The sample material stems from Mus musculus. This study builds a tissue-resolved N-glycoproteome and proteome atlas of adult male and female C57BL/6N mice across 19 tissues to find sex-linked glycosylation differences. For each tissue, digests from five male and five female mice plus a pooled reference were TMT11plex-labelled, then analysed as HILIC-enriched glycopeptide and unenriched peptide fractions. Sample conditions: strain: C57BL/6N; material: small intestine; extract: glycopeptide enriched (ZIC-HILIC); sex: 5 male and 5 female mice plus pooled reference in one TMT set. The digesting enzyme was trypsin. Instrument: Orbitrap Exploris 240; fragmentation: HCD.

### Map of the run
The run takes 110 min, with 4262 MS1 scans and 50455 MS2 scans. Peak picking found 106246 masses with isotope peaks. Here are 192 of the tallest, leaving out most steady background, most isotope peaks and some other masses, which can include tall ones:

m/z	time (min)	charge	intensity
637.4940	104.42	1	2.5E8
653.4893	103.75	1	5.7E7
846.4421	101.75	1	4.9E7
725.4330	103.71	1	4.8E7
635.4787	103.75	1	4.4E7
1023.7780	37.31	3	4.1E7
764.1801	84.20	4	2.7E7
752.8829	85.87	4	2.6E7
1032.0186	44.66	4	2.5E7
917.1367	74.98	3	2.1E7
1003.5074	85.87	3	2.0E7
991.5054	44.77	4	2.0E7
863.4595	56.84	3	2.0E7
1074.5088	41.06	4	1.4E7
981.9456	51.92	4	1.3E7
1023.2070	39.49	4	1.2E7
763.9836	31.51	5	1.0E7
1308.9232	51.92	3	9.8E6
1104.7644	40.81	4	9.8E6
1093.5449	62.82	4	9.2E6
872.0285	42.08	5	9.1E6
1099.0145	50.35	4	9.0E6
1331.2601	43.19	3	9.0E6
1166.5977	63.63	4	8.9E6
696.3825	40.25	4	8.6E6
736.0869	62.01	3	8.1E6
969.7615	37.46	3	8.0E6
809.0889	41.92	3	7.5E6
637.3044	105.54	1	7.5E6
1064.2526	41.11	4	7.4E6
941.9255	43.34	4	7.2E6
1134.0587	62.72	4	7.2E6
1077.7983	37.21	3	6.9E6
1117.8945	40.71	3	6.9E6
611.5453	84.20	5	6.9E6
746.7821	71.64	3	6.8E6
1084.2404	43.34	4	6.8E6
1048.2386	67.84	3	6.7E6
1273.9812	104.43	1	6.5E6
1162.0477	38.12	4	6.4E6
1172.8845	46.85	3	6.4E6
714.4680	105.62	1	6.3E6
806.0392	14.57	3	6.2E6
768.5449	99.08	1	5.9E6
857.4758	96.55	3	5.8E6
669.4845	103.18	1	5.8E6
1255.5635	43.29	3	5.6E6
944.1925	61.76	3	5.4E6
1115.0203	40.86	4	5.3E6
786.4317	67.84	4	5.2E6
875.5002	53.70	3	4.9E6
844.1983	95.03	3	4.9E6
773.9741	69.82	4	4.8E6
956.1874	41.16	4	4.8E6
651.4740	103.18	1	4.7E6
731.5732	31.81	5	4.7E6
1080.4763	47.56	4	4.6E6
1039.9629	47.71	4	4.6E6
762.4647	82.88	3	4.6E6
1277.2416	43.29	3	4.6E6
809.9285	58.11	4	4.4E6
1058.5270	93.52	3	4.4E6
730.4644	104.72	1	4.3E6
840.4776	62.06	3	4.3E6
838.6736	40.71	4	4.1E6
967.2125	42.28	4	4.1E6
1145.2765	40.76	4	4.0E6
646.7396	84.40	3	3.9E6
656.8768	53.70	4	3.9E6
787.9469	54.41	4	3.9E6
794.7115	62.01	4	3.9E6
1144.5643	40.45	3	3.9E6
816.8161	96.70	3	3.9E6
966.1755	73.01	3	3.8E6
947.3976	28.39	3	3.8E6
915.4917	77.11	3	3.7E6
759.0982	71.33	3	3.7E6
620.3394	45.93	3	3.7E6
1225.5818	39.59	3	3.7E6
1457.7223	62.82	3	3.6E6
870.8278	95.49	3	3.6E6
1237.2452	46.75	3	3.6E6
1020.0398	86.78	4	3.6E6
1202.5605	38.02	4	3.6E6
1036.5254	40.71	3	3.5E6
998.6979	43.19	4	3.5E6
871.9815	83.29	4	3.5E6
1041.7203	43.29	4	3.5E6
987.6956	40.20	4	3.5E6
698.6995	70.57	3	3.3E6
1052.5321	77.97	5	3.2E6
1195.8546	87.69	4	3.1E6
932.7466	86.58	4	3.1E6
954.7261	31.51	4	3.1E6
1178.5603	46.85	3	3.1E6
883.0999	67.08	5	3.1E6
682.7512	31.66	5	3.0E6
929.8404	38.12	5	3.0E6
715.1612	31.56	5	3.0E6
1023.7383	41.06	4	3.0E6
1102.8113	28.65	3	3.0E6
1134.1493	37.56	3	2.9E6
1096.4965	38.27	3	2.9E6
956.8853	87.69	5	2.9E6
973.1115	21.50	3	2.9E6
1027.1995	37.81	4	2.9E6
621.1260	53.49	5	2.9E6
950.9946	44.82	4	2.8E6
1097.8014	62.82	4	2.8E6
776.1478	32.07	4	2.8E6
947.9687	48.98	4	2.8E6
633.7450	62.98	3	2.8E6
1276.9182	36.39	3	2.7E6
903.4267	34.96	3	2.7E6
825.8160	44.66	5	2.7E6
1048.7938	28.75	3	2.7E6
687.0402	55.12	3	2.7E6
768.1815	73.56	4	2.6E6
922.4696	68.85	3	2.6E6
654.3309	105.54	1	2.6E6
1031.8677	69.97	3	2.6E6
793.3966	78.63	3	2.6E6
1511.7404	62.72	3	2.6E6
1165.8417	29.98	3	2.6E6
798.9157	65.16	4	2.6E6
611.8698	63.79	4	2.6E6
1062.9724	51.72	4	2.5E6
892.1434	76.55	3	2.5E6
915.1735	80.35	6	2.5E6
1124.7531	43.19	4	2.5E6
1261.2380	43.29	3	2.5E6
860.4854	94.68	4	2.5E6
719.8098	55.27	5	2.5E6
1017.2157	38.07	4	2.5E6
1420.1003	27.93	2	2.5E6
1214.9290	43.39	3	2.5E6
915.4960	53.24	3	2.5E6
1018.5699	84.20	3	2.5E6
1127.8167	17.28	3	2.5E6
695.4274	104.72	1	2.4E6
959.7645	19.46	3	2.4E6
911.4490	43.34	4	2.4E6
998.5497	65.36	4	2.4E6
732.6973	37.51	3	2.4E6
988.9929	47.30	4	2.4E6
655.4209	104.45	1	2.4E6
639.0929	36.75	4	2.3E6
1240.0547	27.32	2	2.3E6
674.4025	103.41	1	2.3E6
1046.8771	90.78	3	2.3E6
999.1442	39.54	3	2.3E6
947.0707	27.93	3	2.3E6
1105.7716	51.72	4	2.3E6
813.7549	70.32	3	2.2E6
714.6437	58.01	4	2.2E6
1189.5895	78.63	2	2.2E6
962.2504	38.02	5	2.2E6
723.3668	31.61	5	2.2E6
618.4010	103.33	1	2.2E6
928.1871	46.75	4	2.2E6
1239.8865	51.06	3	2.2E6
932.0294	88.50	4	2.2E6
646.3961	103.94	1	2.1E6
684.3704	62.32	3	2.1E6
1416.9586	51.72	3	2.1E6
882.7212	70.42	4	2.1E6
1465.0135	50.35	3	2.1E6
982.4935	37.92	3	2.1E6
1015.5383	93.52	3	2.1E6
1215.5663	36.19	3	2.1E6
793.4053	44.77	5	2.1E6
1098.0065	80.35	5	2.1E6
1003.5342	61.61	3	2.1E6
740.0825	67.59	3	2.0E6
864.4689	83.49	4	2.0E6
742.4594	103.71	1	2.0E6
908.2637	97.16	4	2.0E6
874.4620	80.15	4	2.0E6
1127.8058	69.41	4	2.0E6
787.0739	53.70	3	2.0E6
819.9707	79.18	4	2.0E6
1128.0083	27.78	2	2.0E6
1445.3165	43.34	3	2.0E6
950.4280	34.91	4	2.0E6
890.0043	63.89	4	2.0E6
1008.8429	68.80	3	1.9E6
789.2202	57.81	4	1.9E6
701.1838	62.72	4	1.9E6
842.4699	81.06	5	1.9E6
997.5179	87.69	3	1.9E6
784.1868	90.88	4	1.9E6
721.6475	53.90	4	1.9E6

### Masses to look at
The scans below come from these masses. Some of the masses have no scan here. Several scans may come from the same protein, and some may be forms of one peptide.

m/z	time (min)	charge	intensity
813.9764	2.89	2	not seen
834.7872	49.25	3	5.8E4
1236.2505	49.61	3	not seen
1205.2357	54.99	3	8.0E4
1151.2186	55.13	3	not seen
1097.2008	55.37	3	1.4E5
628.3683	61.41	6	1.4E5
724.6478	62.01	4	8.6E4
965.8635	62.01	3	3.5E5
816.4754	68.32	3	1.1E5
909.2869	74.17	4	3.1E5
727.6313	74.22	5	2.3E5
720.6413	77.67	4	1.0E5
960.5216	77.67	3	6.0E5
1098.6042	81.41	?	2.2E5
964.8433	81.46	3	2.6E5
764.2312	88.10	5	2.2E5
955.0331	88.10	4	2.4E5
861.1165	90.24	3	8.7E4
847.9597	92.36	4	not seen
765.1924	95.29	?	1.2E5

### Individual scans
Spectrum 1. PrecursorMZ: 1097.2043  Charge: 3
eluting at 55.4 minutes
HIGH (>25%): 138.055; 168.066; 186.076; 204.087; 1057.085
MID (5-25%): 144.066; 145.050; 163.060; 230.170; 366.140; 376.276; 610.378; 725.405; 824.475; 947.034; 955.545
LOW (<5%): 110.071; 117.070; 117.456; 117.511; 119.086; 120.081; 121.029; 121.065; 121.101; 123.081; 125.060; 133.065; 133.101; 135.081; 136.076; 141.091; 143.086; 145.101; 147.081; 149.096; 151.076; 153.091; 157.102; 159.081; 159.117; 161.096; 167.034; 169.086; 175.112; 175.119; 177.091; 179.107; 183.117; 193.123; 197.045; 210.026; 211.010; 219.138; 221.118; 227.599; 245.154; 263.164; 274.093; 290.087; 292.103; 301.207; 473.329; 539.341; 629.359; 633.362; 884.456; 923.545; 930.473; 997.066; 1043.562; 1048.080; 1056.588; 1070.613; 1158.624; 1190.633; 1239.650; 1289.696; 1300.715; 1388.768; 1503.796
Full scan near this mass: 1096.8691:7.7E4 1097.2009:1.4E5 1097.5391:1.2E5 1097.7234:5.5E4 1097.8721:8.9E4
Marked peaks: y1 376.28 | y2 539.34 | y3 610.38 | y4 725.41 | y5 824.48 | y6 923.55 | y7 1070.61 | b1 301.21 | b11 1300.72 | oxonium HexNAc fragment 138.06 | oxonium HexNAc fragment 144.07 | oxonium HexNAc-2H2O 168.07 | oxonium HexNAc-H2O 186.08 | oxonium HexNAc 204.09 | oxonium HexHexNAc 366.14 | Y0^2 955.55 | Y1^2 1057.09 | Y2^2 1158.62 | Y3^2 1239.65 | imm. F 120.08 | imm. Y 136.08 | whole tag 230.17
Plausible peptides:
  [TMT6plex]-AGPNGTLFVVDAYK[TMT6plex] carrying about 1379 Da of N-glycan of unsettled composition, taking the precursor as the M+1 isotope peak: 90%

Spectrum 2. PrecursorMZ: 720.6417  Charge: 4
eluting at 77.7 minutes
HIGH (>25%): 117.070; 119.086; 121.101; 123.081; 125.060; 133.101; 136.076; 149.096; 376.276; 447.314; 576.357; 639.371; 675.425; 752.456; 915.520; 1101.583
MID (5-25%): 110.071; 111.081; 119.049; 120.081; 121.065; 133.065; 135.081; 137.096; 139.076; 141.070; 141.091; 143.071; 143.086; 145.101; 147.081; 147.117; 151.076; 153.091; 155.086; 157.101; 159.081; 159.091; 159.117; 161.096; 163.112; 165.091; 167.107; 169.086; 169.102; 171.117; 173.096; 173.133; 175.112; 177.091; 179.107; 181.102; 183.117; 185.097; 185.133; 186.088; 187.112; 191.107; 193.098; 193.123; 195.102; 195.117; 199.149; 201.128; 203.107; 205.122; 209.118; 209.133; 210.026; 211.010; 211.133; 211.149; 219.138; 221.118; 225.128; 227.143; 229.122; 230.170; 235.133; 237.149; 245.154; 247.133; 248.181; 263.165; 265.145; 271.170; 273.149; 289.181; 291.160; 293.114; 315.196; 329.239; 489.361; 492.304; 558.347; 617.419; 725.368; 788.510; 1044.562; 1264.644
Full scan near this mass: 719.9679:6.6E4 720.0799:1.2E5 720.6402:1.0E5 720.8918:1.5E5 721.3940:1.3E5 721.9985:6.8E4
Marked peaks: y1 376.28 | y2 447.31 | y3 576.36 | y4 675.43 | y5 788.51 | b1 329.24 | b2 492.30 | b3 639.37 | b4 752.46 | b5 915.52 | b6 1044.56 | b7 1101.58 | b8 1264.64 | y3-H2O 558.35 | imm. F 120.08 | imm. Y 136.08 | whole tag 230.17
Plausible peptides:
  [TMT6plex]-VYFIYEGYQGLVDGGSNIVEAK[TMT6plex]: 99%

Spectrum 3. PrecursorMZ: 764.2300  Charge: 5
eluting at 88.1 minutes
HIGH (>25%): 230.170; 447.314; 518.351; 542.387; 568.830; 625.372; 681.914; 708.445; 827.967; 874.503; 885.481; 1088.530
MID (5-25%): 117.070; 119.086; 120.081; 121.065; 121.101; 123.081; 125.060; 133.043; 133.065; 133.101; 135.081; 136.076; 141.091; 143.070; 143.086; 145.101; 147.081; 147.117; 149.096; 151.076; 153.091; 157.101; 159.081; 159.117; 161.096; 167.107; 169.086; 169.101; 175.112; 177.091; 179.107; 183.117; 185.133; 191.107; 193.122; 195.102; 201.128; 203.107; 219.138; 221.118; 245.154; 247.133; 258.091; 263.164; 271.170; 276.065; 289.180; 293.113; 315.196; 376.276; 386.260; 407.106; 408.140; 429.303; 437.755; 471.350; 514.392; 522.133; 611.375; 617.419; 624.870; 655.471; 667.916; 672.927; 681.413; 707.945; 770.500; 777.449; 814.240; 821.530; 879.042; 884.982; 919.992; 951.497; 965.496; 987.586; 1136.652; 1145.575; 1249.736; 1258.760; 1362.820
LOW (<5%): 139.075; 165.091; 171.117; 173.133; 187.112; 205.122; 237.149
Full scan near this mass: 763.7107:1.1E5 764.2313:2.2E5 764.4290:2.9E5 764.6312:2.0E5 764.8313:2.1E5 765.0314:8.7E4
Marked peaks: y1 376.28 | y2 447.31 | y3 518.35 | y4 617.42 | y5 777.45 | y6 874.50 | y6^2 437.76 | y7 987.59 | y8^2 672.93 | y9^2 708.45 | y12^2 879.04 | b3 821.53 | b5 1136.65 | b5^2 568.83 | b6 1249.74 | b6^2 625.37 | b7 1362.82 | b7^2 681.91 | b9^2 827.97 | b10^2 885.48 | b11^2 965.50 | b13^2 1088.53 | y2-H2O 429.30 | internal PC[Carbamidomethyl] 258.09 | internal DC[Carbamidomethyl] 276.07 | internal YE 293.11 | internal DC[Carbamidomethyl]M 407.11 | internal YED 408.14 | internal K[TMT6plex]L 471.35 | internal DC[Carbamidomethyl]MD 522.13 | internal IAK[TMT6plex] 542.39 | internal LIAK[TMT6plex] 655.47 | imm. C(cam) 133.04 | imm. Y 136.08 | whole tag 230.17
Plausible peptides:
  [TMT6plex]-AK[TMT6plex]YWELIYEDC[Carbamidomethyl]MDLIAK[TMT6plex]LPC[Carbamidomethyl]VAAK[TMT6plex]: 99%

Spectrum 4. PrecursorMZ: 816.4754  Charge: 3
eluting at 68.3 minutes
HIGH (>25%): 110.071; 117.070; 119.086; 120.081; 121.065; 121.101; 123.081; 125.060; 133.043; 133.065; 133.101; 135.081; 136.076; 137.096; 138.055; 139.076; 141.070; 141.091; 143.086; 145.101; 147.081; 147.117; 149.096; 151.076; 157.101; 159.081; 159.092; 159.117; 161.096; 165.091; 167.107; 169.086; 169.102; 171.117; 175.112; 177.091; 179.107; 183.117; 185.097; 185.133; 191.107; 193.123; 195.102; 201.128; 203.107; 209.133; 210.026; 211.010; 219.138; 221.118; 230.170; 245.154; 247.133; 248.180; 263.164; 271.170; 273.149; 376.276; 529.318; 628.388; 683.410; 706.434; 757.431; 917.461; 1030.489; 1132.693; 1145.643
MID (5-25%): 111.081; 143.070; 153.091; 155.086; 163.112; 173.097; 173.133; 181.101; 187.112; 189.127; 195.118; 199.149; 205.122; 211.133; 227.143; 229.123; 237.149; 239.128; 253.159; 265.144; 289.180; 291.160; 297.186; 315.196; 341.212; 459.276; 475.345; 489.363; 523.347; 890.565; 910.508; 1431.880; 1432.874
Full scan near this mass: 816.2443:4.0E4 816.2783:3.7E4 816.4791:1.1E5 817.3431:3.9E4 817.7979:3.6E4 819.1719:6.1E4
Marked peaks: y6 890.57 | y8 1132.69 | y11 1431.88 | y14^2 910.51 | b3 529.32 | b4 628.39 | b5 757.43 | b6 917.46 | imm. C(cam) 133.04 | whole tag 230.17 | y11 13C 1432.87
Plausible peptides:
  [TMT6plex]-AEVVEC[Carbamidomethyl]VSLVELTSLK[TMT6plex]GR: 90%

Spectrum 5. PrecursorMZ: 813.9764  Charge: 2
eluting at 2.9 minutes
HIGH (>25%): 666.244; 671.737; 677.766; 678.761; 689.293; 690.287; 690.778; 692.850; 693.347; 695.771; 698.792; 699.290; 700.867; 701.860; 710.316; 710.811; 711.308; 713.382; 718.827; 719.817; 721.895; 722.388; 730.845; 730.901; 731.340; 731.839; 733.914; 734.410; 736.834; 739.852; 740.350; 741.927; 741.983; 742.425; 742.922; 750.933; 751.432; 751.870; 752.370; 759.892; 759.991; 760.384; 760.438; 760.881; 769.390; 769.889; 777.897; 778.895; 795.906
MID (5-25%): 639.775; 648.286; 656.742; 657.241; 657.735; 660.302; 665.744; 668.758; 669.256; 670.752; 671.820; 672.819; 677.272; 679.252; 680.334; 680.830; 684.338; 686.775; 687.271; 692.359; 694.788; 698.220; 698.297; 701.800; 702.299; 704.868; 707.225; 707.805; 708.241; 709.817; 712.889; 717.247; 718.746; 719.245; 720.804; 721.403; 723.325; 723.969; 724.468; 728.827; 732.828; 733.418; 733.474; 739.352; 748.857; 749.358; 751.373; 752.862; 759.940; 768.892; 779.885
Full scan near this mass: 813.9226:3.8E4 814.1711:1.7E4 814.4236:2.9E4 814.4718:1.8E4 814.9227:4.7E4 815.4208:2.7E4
Marked peaks: nothing assigned
Plausible peptides: unassigned

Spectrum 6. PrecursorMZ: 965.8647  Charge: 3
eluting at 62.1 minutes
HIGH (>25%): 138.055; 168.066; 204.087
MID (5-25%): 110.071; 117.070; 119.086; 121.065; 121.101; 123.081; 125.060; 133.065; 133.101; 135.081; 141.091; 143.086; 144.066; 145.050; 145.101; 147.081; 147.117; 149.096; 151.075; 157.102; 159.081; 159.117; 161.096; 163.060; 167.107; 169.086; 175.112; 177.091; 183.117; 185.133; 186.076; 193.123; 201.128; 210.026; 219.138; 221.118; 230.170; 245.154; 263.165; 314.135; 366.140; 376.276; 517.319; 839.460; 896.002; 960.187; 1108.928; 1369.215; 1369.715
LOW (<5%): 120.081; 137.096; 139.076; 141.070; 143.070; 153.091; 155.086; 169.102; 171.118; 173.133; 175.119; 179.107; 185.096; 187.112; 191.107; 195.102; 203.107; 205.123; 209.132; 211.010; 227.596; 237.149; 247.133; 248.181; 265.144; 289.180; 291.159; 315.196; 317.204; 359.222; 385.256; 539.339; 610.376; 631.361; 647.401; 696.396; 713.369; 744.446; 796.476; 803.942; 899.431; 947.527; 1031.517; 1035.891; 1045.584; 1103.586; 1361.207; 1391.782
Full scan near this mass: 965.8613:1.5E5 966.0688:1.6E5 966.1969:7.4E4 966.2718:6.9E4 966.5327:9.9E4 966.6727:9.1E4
Marked peaks: y1 376.28 | y2 539.34 | y3 610.38 | y5 796.48 | b1 317.20 | b3 517.32 | b8 1031.52 | precursor-NH3^3 960.19 | whole tag 230.17
Plausible peptides:
  [TMT6plex]-SVTEQGAELSNEERNLLSVAYK[TMT6plex]: 90%

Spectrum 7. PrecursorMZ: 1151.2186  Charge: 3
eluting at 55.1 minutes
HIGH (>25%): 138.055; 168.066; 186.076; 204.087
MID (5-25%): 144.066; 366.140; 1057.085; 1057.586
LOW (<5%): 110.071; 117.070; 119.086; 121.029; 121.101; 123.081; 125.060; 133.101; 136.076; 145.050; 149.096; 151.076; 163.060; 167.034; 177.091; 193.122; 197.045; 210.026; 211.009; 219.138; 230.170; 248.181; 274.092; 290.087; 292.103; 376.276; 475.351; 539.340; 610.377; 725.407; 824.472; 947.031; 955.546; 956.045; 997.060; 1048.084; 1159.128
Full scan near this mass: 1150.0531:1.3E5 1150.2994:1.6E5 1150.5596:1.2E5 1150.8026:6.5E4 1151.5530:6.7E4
Marked peaks: y1 376.28 | y2 539.34 | y3 610.38 | y4 725.41 | y5 824.47 | oxonium HexNAc fragment 138.06 | oxonium HexNAc fragment 144.07 | oxonium HexNAc-2H2O 168.07 | oxonium HexNAc-H2O 186.08 | oxonium HexNAc 204.09 | oxonium HexHexNAc 366.14 | Y0^2 955.55 | Y1^2 1057.09 | imm. Y 136.08 | whole tag 230.17 | Y0^2 13C 956.05 | Y1^2 13C 1057.59
Plausible peptides:
  [TMT6plex]-AGPNGTLFVVDAYK[TMT6plex] plus an N-glycan near 1541 Da; its composition is open, taking the precursor as the M+1 isotope peak: 90%

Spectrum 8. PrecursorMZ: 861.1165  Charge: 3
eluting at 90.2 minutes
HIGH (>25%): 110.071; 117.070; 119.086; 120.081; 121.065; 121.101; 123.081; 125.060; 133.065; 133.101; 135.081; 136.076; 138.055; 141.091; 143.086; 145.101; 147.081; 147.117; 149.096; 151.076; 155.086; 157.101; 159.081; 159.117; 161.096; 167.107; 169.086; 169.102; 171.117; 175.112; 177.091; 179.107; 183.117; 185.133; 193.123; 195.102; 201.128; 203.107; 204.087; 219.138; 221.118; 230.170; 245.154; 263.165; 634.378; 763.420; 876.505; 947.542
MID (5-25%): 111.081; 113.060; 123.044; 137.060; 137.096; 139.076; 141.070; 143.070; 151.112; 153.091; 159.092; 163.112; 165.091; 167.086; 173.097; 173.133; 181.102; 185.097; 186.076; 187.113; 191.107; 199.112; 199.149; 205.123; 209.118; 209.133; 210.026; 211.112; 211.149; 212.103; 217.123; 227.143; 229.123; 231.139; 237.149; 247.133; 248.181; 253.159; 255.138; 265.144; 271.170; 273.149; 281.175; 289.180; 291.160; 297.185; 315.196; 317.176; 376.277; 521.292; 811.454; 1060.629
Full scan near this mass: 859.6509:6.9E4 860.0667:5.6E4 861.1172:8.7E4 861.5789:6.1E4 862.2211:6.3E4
Marked peaks: b3 521.29 | b4 634.38 | b5 763.42 | b6 876.51 | b7 947.54 | b8 1060.63 | imm. H 110.07 | imm. Y 136.08 | whole tag 230.17
Plausible peptides:
  [TMT6plex]-GAYIELALQTYQEIVTSHSAAS: 90%

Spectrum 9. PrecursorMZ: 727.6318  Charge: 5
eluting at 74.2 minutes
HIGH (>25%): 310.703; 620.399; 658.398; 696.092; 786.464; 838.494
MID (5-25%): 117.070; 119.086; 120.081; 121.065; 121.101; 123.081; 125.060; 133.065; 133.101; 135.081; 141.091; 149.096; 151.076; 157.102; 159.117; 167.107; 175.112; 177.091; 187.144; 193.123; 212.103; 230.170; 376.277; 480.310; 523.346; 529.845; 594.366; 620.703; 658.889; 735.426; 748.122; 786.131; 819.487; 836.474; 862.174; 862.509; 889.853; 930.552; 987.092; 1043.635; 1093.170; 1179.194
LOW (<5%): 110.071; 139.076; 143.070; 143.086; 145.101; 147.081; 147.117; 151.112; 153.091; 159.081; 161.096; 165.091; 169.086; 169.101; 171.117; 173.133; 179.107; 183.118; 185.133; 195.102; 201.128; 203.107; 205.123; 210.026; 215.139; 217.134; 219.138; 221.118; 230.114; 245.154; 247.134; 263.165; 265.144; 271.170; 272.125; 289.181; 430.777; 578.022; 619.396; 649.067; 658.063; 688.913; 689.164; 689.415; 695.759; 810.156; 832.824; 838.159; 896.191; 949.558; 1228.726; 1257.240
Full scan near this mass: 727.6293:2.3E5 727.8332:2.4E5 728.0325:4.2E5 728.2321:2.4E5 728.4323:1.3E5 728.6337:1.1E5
Marked peaks: y1 376.28 | y2 523.35 | y3 620.40 | y3^2 310.70 | y4 735.43 | y5 836.47 | y6 949.56 | b3^2 430.78 | b4^2 480.31 | b5^2 529.85 | b6^2 594.37 | b7^2 658.89 | b10^2 930.55 | b10^3 620.70 | b11^2 987.09 | b11^3 658.40 | b12^2 1043.64 | b12^3 696.09 | b13^2 1093.17 | b14^3 748.12 | b15^2 1179.19 | b15^3 786.46 | b16^2 1228.73 | b16^3 819.49 | b17^2 1257.24 | b17^3 838.49 | b18^3 862.17 | internal TI-CO 187.14 | internal GAT-H2O 212.10 | internal TI 215.14 | internal GAT 230.11 | internal VGD 272.13 | imm. F 120.08 | whole tag 230.17 | b18^3 13C 862.51
Plausible peptides:
  [TMT6plex]-K[TMT6plex]C[Carbamidomethyl]IVVEEGK[TMT6plex]EILVGDVGATITDPFK[TMT6plex]: 99%

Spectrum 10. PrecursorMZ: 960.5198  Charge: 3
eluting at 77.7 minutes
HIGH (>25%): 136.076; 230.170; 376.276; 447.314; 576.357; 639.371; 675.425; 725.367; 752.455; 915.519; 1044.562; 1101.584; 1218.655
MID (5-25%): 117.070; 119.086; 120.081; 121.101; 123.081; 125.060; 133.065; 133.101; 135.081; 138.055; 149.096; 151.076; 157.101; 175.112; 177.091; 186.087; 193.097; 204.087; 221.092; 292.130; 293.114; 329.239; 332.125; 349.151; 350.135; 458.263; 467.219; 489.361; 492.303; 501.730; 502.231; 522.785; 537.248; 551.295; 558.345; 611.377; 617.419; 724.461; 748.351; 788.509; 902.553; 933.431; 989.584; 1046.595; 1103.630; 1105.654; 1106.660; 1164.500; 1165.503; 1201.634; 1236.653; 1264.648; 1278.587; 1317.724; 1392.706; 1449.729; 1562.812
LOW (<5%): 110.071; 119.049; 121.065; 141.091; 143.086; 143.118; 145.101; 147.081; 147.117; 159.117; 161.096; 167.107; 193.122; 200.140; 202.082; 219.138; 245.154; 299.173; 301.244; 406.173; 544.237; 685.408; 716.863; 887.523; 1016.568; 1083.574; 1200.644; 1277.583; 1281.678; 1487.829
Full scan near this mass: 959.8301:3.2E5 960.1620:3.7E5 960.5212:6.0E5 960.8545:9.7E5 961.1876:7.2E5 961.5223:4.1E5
Same neutral mass as scan 2, at another charge and at about the same time. The peaks in common include scan 2's b6, b7, b8, y1, y2, y3, y4 and y5.
Marked peaks: y1 376.28 | y2 447.31 | y3 576.36 | y4 675.43 | y5 788.51 | y6 902.55 | y7 989.58 | y9 1103.63 | y10 1218.66 | y11 1317.72 | y13 1487.83 | b1 329.24 | b2 492.30 | b3 639.37 | b4 752.46 | b5 915.52 | b6 1044.56 | b7 1101.58 | b8 1264.65 | b9 1392.71 | b10 1449.73 | b11 1562.81 | y3-H2O 558.35 | y10-H2O 1200.64 | y10-NH3 1201.63 | b7-H2O 1083.57 | a1 301.24 | a3 611.38 | a4 724.46 | a5 887.52 | a6 1016.57 | a8 1236.65 | internal QG 186.09 | internal GY-CO 193.10 | internal SN 202.08 | internal GY 221.09 | internal YQ 292.13 | internal YE 293.11 | internal QGL 299.17 | internal YEG-H2O 332.13 | internal GYQ 349.15 | internal YEG 350.14 | internal GYQG 406.17 | imm. F 120.08 | imm. Y 136.08 | whole tag 230.17
Plausible peptides:
  [TMT6plex]-VYFIYEGYQGLVDGGSNIVEAK[TMT6plex]: 99%
Further peaks fit a co-eluting peptide: [TMT6plex]-GC[Carbamidomethyl]ATENAC[Carbamidomethyl]ALYMTVFNNIQIK[TMT6plex] (3+, m/z 959.50): y2 489.36 | y3 617.42 | b5 748.35 | b7 933.43 | y7 1105.65 | b9 1164.50 | b10 1277.58

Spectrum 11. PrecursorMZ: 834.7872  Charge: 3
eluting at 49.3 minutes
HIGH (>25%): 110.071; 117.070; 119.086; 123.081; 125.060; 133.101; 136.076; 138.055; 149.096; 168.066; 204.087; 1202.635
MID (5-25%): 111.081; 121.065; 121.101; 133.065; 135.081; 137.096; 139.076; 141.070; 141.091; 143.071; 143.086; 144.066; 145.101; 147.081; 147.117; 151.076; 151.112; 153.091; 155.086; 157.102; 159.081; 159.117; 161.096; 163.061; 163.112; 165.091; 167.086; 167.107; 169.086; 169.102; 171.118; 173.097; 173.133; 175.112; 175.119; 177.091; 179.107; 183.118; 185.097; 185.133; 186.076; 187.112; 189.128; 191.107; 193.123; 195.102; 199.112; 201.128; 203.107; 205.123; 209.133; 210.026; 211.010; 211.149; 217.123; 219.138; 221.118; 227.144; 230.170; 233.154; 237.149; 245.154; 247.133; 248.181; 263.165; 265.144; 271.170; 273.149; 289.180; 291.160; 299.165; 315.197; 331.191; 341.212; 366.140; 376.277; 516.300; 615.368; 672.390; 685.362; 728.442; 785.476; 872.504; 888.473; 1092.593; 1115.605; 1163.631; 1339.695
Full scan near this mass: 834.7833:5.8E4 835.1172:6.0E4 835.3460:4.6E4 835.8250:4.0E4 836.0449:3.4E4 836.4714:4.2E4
Marked peaks: y1 175.12 | y6 728.44 | y7 888.47 | y9 1115.61 | y10 1202.64 | y11 1339.70 | b4 516.30 | b5 615.37 | b6 672.39 | b7 785.48 | b8 872.50 | b10 1092.59 | b11 1163.63 | b13-H2O^2 685.36 | imm. H 110.07 | imm. Y 136.08 | whole tag 230.17
Plausible peptides:
  [TMT6plex]-ASGAVGLSYGAHSNLC[Carbamidomethyl]VNQIVR: 90%

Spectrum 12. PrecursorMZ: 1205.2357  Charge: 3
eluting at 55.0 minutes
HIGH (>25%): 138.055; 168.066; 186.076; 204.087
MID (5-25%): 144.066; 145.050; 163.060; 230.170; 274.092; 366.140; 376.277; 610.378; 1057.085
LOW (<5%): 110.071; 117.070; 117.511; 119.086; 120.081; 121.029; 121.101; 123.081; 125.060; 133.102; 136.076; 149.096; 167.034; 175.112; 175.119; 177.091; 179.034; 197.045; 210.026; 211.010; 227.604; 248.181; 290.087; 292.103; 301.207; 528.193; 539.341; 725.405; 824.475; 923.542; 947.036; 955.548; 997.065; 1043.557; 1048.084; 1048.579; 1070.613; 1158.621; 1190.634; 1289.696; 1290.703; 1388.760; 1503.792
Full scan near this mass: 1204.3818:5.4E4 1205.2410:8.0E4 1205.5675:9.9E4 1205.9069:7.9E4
Marked peaks: y1 376.28 | y2 539.34 | y3 610.38 | y4 725.41 | y5 824.48 | y6 923.54 | y7 1070.61 | b1 301.21 | oxonium HexNAc fragment 138.06 | oxonium HexNAc fragment 144.07 | oxonium HexNAc-2H2O 168.07 | oxonium HexNAc-H2O 186.08 | oxonium HexNAc 204.09 | oxonium HexHexNAc 366.14 | oxonium Hex2HexNAc 528.19 | Y0^2 955.55 | Y1^2 1057.09 | Y2^2 1158.62 | imm. F 120.08 | imm. Y 136.08 | whole tag 230.17
Plausible peptides:
  [TMT6plex]-AGPNGTLFVVDAYK[TMT6plex] with an N-glycan of about 1703 Da, composition not settled, taking the precursor as the M+1 isotope peak: 90%

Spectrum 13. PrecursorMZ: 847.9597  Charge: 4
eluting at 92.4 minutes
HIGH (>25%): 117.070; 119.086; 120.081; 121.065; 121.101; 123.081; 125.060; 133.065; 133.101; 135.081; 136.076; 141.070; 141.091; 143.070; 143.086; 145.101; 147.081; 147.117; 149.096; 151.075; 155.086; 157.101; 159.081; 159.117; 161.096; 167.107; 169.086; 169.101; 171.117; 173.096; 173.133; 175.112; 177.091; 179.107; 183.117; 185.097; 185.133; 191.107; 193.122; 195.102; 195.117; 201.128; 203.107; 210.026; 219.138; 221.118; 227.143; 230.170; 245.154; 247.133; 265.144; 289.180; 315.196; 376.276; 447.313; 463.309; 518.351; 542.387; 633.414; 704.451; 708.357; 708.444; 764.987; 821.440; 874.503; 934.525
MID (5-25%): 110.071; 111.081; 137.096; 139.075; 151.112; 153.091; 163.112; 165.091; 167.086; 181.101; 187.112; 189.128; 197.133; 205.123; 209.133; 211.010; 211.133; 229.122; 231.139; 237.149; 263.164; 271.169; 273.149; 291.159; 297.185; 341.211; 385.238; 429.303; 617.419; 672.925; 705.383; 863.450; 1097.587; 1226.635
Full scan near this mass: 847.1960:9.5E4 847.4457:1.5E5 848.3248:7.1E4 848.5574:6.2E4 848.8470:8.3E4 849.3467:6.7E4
Compared with scan 3, this peptide measures about 428.30 Da lighter. The peaks in common include that scan's y1, y2, y3, y4, y6, y8^2 and y9^2. Shifted by that mass: scan 3's b5 to 708.36 (b3 here), b6 to 821.44 (b4 here), b7 to 934.53 (b5 here).
Marked peaks: y1 376.28 | y2 447.31 | y3 518.35 | y4 617.42 | y6 874.50 | y8^2 672.93 | y9^2 708.44 | y10^2 764.99 | b3 708.36 | b4 821.44 | b5 934.53 | b6 1097.59 | b7 1226.64 | y2-H2O 429.30 | imm. Y 136.08 | whole tag 230.17
Plausible peptides:
  [TMT6plex]-YWELIYEDC[Carbamidomethyl]MDLIAK[TMT6plex]LPC[Carbamidomethyl]VAAK[TMT6plex]: 99%

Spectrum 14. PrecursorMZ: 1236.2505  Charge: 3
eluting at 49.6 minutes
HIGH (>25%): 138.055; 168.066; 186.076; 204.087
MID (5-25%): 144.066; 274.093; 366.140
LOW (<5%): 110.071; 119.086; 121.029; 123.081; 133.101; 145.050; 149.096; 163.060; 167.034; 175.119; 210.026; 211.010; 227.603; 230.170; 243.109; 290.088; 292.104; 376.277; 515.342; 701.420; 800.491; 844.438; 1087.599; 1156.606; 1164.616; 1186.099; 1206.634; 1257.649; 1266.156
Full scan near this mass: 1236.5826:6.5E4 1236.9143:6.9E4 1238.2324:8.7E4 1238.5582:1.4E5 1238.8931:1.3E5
Marked peaks: y1 175.12 | b3 515.34 | b4 701.42 | b5 800.49 | b8 1087.60 | oxonium HexNAc fragment 138.06 | oxonium HexNAc fragment 144.07 | oxonium HexNAc-2H2O 168.07 | oxonium HexNAc-H2O 186.08 | oxonium HexNAc 204.09 | oxonium HexHexNAc 366.14 | Y1^3 844.44 | Y0^2 1164.62 | Y1^2 1266.16 | imm. H 110.07 | whole tag 230.17
Plausible peptides:
  [TMT6plex]-TALWVATDHNTDNTSAILR, glycosylated (about 1379 Da of glycan, composition uncertain): 90%

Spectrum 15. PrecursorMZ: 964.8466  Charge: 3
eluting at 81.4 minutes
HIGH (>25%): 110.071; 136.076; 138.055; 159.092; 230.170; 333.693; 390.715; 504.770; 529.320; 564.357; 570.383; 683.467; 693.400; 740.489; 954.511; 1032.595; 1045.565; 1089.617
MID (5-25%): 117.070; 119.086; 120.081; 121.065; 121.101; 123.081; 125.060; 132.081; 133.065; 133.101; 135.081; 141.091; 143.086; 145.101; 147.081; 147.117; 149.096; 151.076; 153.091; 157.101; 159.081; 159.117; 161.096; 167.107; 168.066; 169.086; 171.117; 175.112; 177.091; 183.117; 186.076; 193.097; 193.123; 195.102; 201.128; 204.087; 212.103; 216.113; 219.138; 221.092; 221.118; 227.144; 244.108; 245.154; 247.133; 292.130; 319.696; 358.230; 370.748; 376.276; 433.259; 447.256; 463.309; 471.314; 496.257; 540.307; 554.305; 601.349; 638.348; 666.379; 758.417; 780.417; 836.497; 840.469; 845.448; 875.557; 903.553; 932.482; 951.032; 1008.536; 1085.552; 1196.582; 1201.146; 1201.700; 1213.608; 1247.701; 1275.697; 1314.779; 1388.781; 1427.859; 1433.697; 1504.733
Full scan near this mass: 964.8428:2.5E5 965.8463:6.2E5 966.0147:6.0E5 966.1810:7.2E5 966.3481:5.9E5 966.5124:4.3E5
Marked peaks: y1 376.28 | y2 463.31 | y3 564.36 | y4 693.40 | y5 840.47 | y6 954.51 | y7 1085.55 | y8 1213.61 | y10 1433.70 | y11 1504.73 | b2 358.23 | b3 471.31 | b4 570.38 | b5 683.47 | b6 740.49 | b7 903.55 | b8 1032.60 | b9 1089.62 | b10 1275.70 | b11 1388.78 | y8-NH3 1196.58 | a7 875.56 | a10 1247.70 | internal GY-CO 193.10 | internal GW-CO 216.11 | internal GY 221.09 | internal GW 244.11 | internal YQ 292.13 | imm. F 120.08 | imm. Y 136.08 | imm. W 159.09 | whole tag 230.17
Plausible peptides:
  [TMT6plex]-GALVLGYEGWLAGYQMNFETSK[TMT6plex]: 99%

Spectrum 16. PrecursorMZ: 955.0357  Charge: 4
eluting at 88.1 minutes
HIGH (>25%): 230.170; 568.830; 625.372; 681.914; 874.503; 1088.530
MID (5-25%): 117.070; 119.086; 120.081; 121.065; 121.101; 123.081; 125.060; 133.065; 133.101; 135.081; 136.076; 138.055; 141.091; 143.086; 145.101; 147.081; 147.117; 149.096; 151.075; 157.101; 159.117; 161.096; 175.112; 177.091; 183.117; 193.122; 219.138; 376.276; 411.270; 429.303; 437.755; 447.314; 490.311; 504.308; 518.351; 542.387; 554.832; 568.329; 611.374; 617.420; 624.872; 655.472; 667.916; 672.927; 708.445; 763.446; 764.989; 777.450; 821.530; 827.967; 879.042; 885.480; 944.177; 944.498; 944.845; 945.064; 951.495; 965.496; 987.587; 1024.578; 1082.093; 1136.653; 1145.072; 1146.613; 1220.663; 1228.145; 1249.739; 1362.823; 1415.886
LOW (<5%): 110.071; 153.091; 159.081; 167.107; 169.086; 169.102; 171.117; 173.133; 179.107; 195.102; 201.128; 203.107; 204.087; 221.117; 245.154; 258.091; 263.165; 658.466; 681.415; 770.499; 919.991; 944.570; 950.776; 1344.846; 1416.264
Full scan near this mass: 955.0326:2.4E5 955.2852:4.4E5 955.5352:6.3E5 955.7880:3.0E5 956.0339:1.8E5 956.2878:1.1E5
Same neutral mass as scan 3, at another charge and at about the same time. Shared peaks include scan 3's y4, y5, y6, y6^2, y7, y8^2, y9^2 and y12^2.
Marked peaks: y1 376.28 | y2 447.31 | y3 518.35 | y4 617.42 | y5 777.45 | y6 874.50 | y6^2 437.76 | y7 987.59 | y8 1344.85 | y8^2 672.93 | y9 1415.89 | y9^2 708.45 | y10^2 764.99 | y12^2 879.04 | y13^2 944.57 | y14^2 1024.58 | y15^2 1082.09 | y16^2 1146.61 | y17^2 1228.15 | b2 658.47 | b3 821.53 | b3^2 411.27 | b4^2 504.31 | b5 1136.65 | b5^2 568.83 | b6 1249.74 | b6^2 625.37 | b7 1362.82 | b7^2 681.91 | b8^2 763.45 | b9^2 827.97 | b10^2 885.48 | b11^2 965.50 | b13^2 1088.53 | b14^2 1145.07 | b17^3 944.18 | y2-H2O 429.30 | precursor-NH3^4 950.78 | internal PC[Carbamidomethyl] 258.09 | internal IAK[TMT6plex] 542.39 | internal LIAK[TMT6plex] 655.47 | imm. Y 136.08 | whole tag 230.17 | y13^2 13C 945.06
Plausible peptides:
  [TMT6plex]-AK[TMT6plex]YWELIYEDC[Carbamidomethyl]MDLIAK[TMT6plex]LPC[Carbamidomethyl]VAAK[TMT6plex]: 99%

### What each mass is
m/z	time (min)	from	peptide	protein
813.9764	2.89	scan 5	not assigned	-
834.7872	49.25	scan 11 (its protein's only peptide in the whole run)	[TMT6plex]-ASGAVGLSYGAHSNLC[Carbamidomethyl]VNQIVR	Ivd (rests on one peptide)
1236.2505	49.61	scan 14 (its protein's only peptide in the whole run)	[TMT6plex]-TALWVATDHNTDNTSAILR plus an N-glycan near 1379 Da; its composition is open	Colgalt1 (rests on one peptide)
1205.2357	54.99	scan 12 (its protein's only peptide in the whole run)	[TMT6plex]-AGPNGTLFVVDAYK[TMT6plex] plus an N-glycan near 1703 Da; its composition is open, taking the precursor as the M+1 isotope peak	Apmap (rests on one peptide)
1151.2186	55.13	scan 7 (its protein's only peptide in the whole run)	[TMT6plex]-AGPNGTLFVVDAYK[TMT6plex], glycosylated (about 1541 Da of glycan, composition uncertain), taking the precursor as the M+1 isotope peak	Apmap (rests on one peptide)
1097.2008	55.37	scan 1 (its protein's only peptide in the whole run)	[TMT6plex]-AGPNGTLFVVDAYK[TMT6plex] with an N-glycan of about 1379 Da, composition not settled, taking the precursor as the M+1 isotope peak	Apmap (rests on one peptide)
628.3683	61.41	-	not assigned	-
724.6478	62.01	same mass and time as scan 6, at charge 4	[TMT6plex]-SVTEQGAELSNEERNLLSVAYK[TMT6plex]	Ywhaz
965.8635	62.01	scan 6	[TMT6plex]-SVTEQGAELSNEERNLLSVAYK[TMT6plex]	Ywhaz
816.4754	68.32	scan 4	[TMT6plex]-AEVVEC[Carbamidomethyl]VSLVELTSLK[TMT6plex]GR	Aprt
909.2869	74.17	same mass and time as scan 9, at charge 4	[TMT6plex]-K[TMT6plex]C[Carbamidomethyl]IVVEEGK[TMT6plex]EILVGDVGATITDPFK[TMT6plex]	Dstn
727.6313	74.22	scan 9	[TMT6plex]-K[TMT6plex]C[Carbamidomethyl]IVVEEGK[TMT6plex]EILVGDVGATITDPFK[TMT6plex]	Dstn
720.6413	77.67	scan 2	[TMT6plex]-VYFIYEGYQGLVDGGSNIVEAK[TMT6plex]	Pfkp
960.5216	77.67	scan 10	[TMT6plex]-VYFIYEGYQGLVDGGSNIVEAK[TMT6plex]	Pfkp
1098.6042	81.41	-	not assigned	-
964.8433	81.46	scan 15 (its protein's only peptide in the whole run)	[TMT6plex]-GALVLGYEGWLAGYQMNFETSK[TMT6plex]	Vdac1 (rests on one peptide)
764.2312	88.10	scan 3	[TMT6plex]-AK[TMT6plex]YWELIYEDC[Carbamidomethyl]MDLIAK[TMT6plex]LPC[Carbamidomethyl]VAAK[TMT6plex]	Cs
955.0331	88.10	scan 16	[TMT6plex]-AK[TMT6plex]YWELIYEDC[Carbamidomethyl]MDLIAK[TMT6plex]LPC[Carbamidomethyl]VAAK[TMT6plex]	Cs
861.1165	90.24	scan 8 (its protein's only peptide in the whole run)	[TMT6plex]-GAYIELALQTYQEIVTSHSAAS	Mrps22 (rests on one peptide)
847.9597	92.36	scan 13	[TMT6plex]-YWELIYEDC[Carbamidomethyl]MDLIAK[TMT6plex]LPC[Carbamidomethyl]VAAK[TMT6plex]	Cs
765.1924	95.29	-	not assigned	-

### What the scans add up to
- Scans 3, 13 and 16: 2 peptides of Citrate synthase, mitochondrial (Cs, Q9CZU6). These scans cover residues 192-215 of its 464 residues.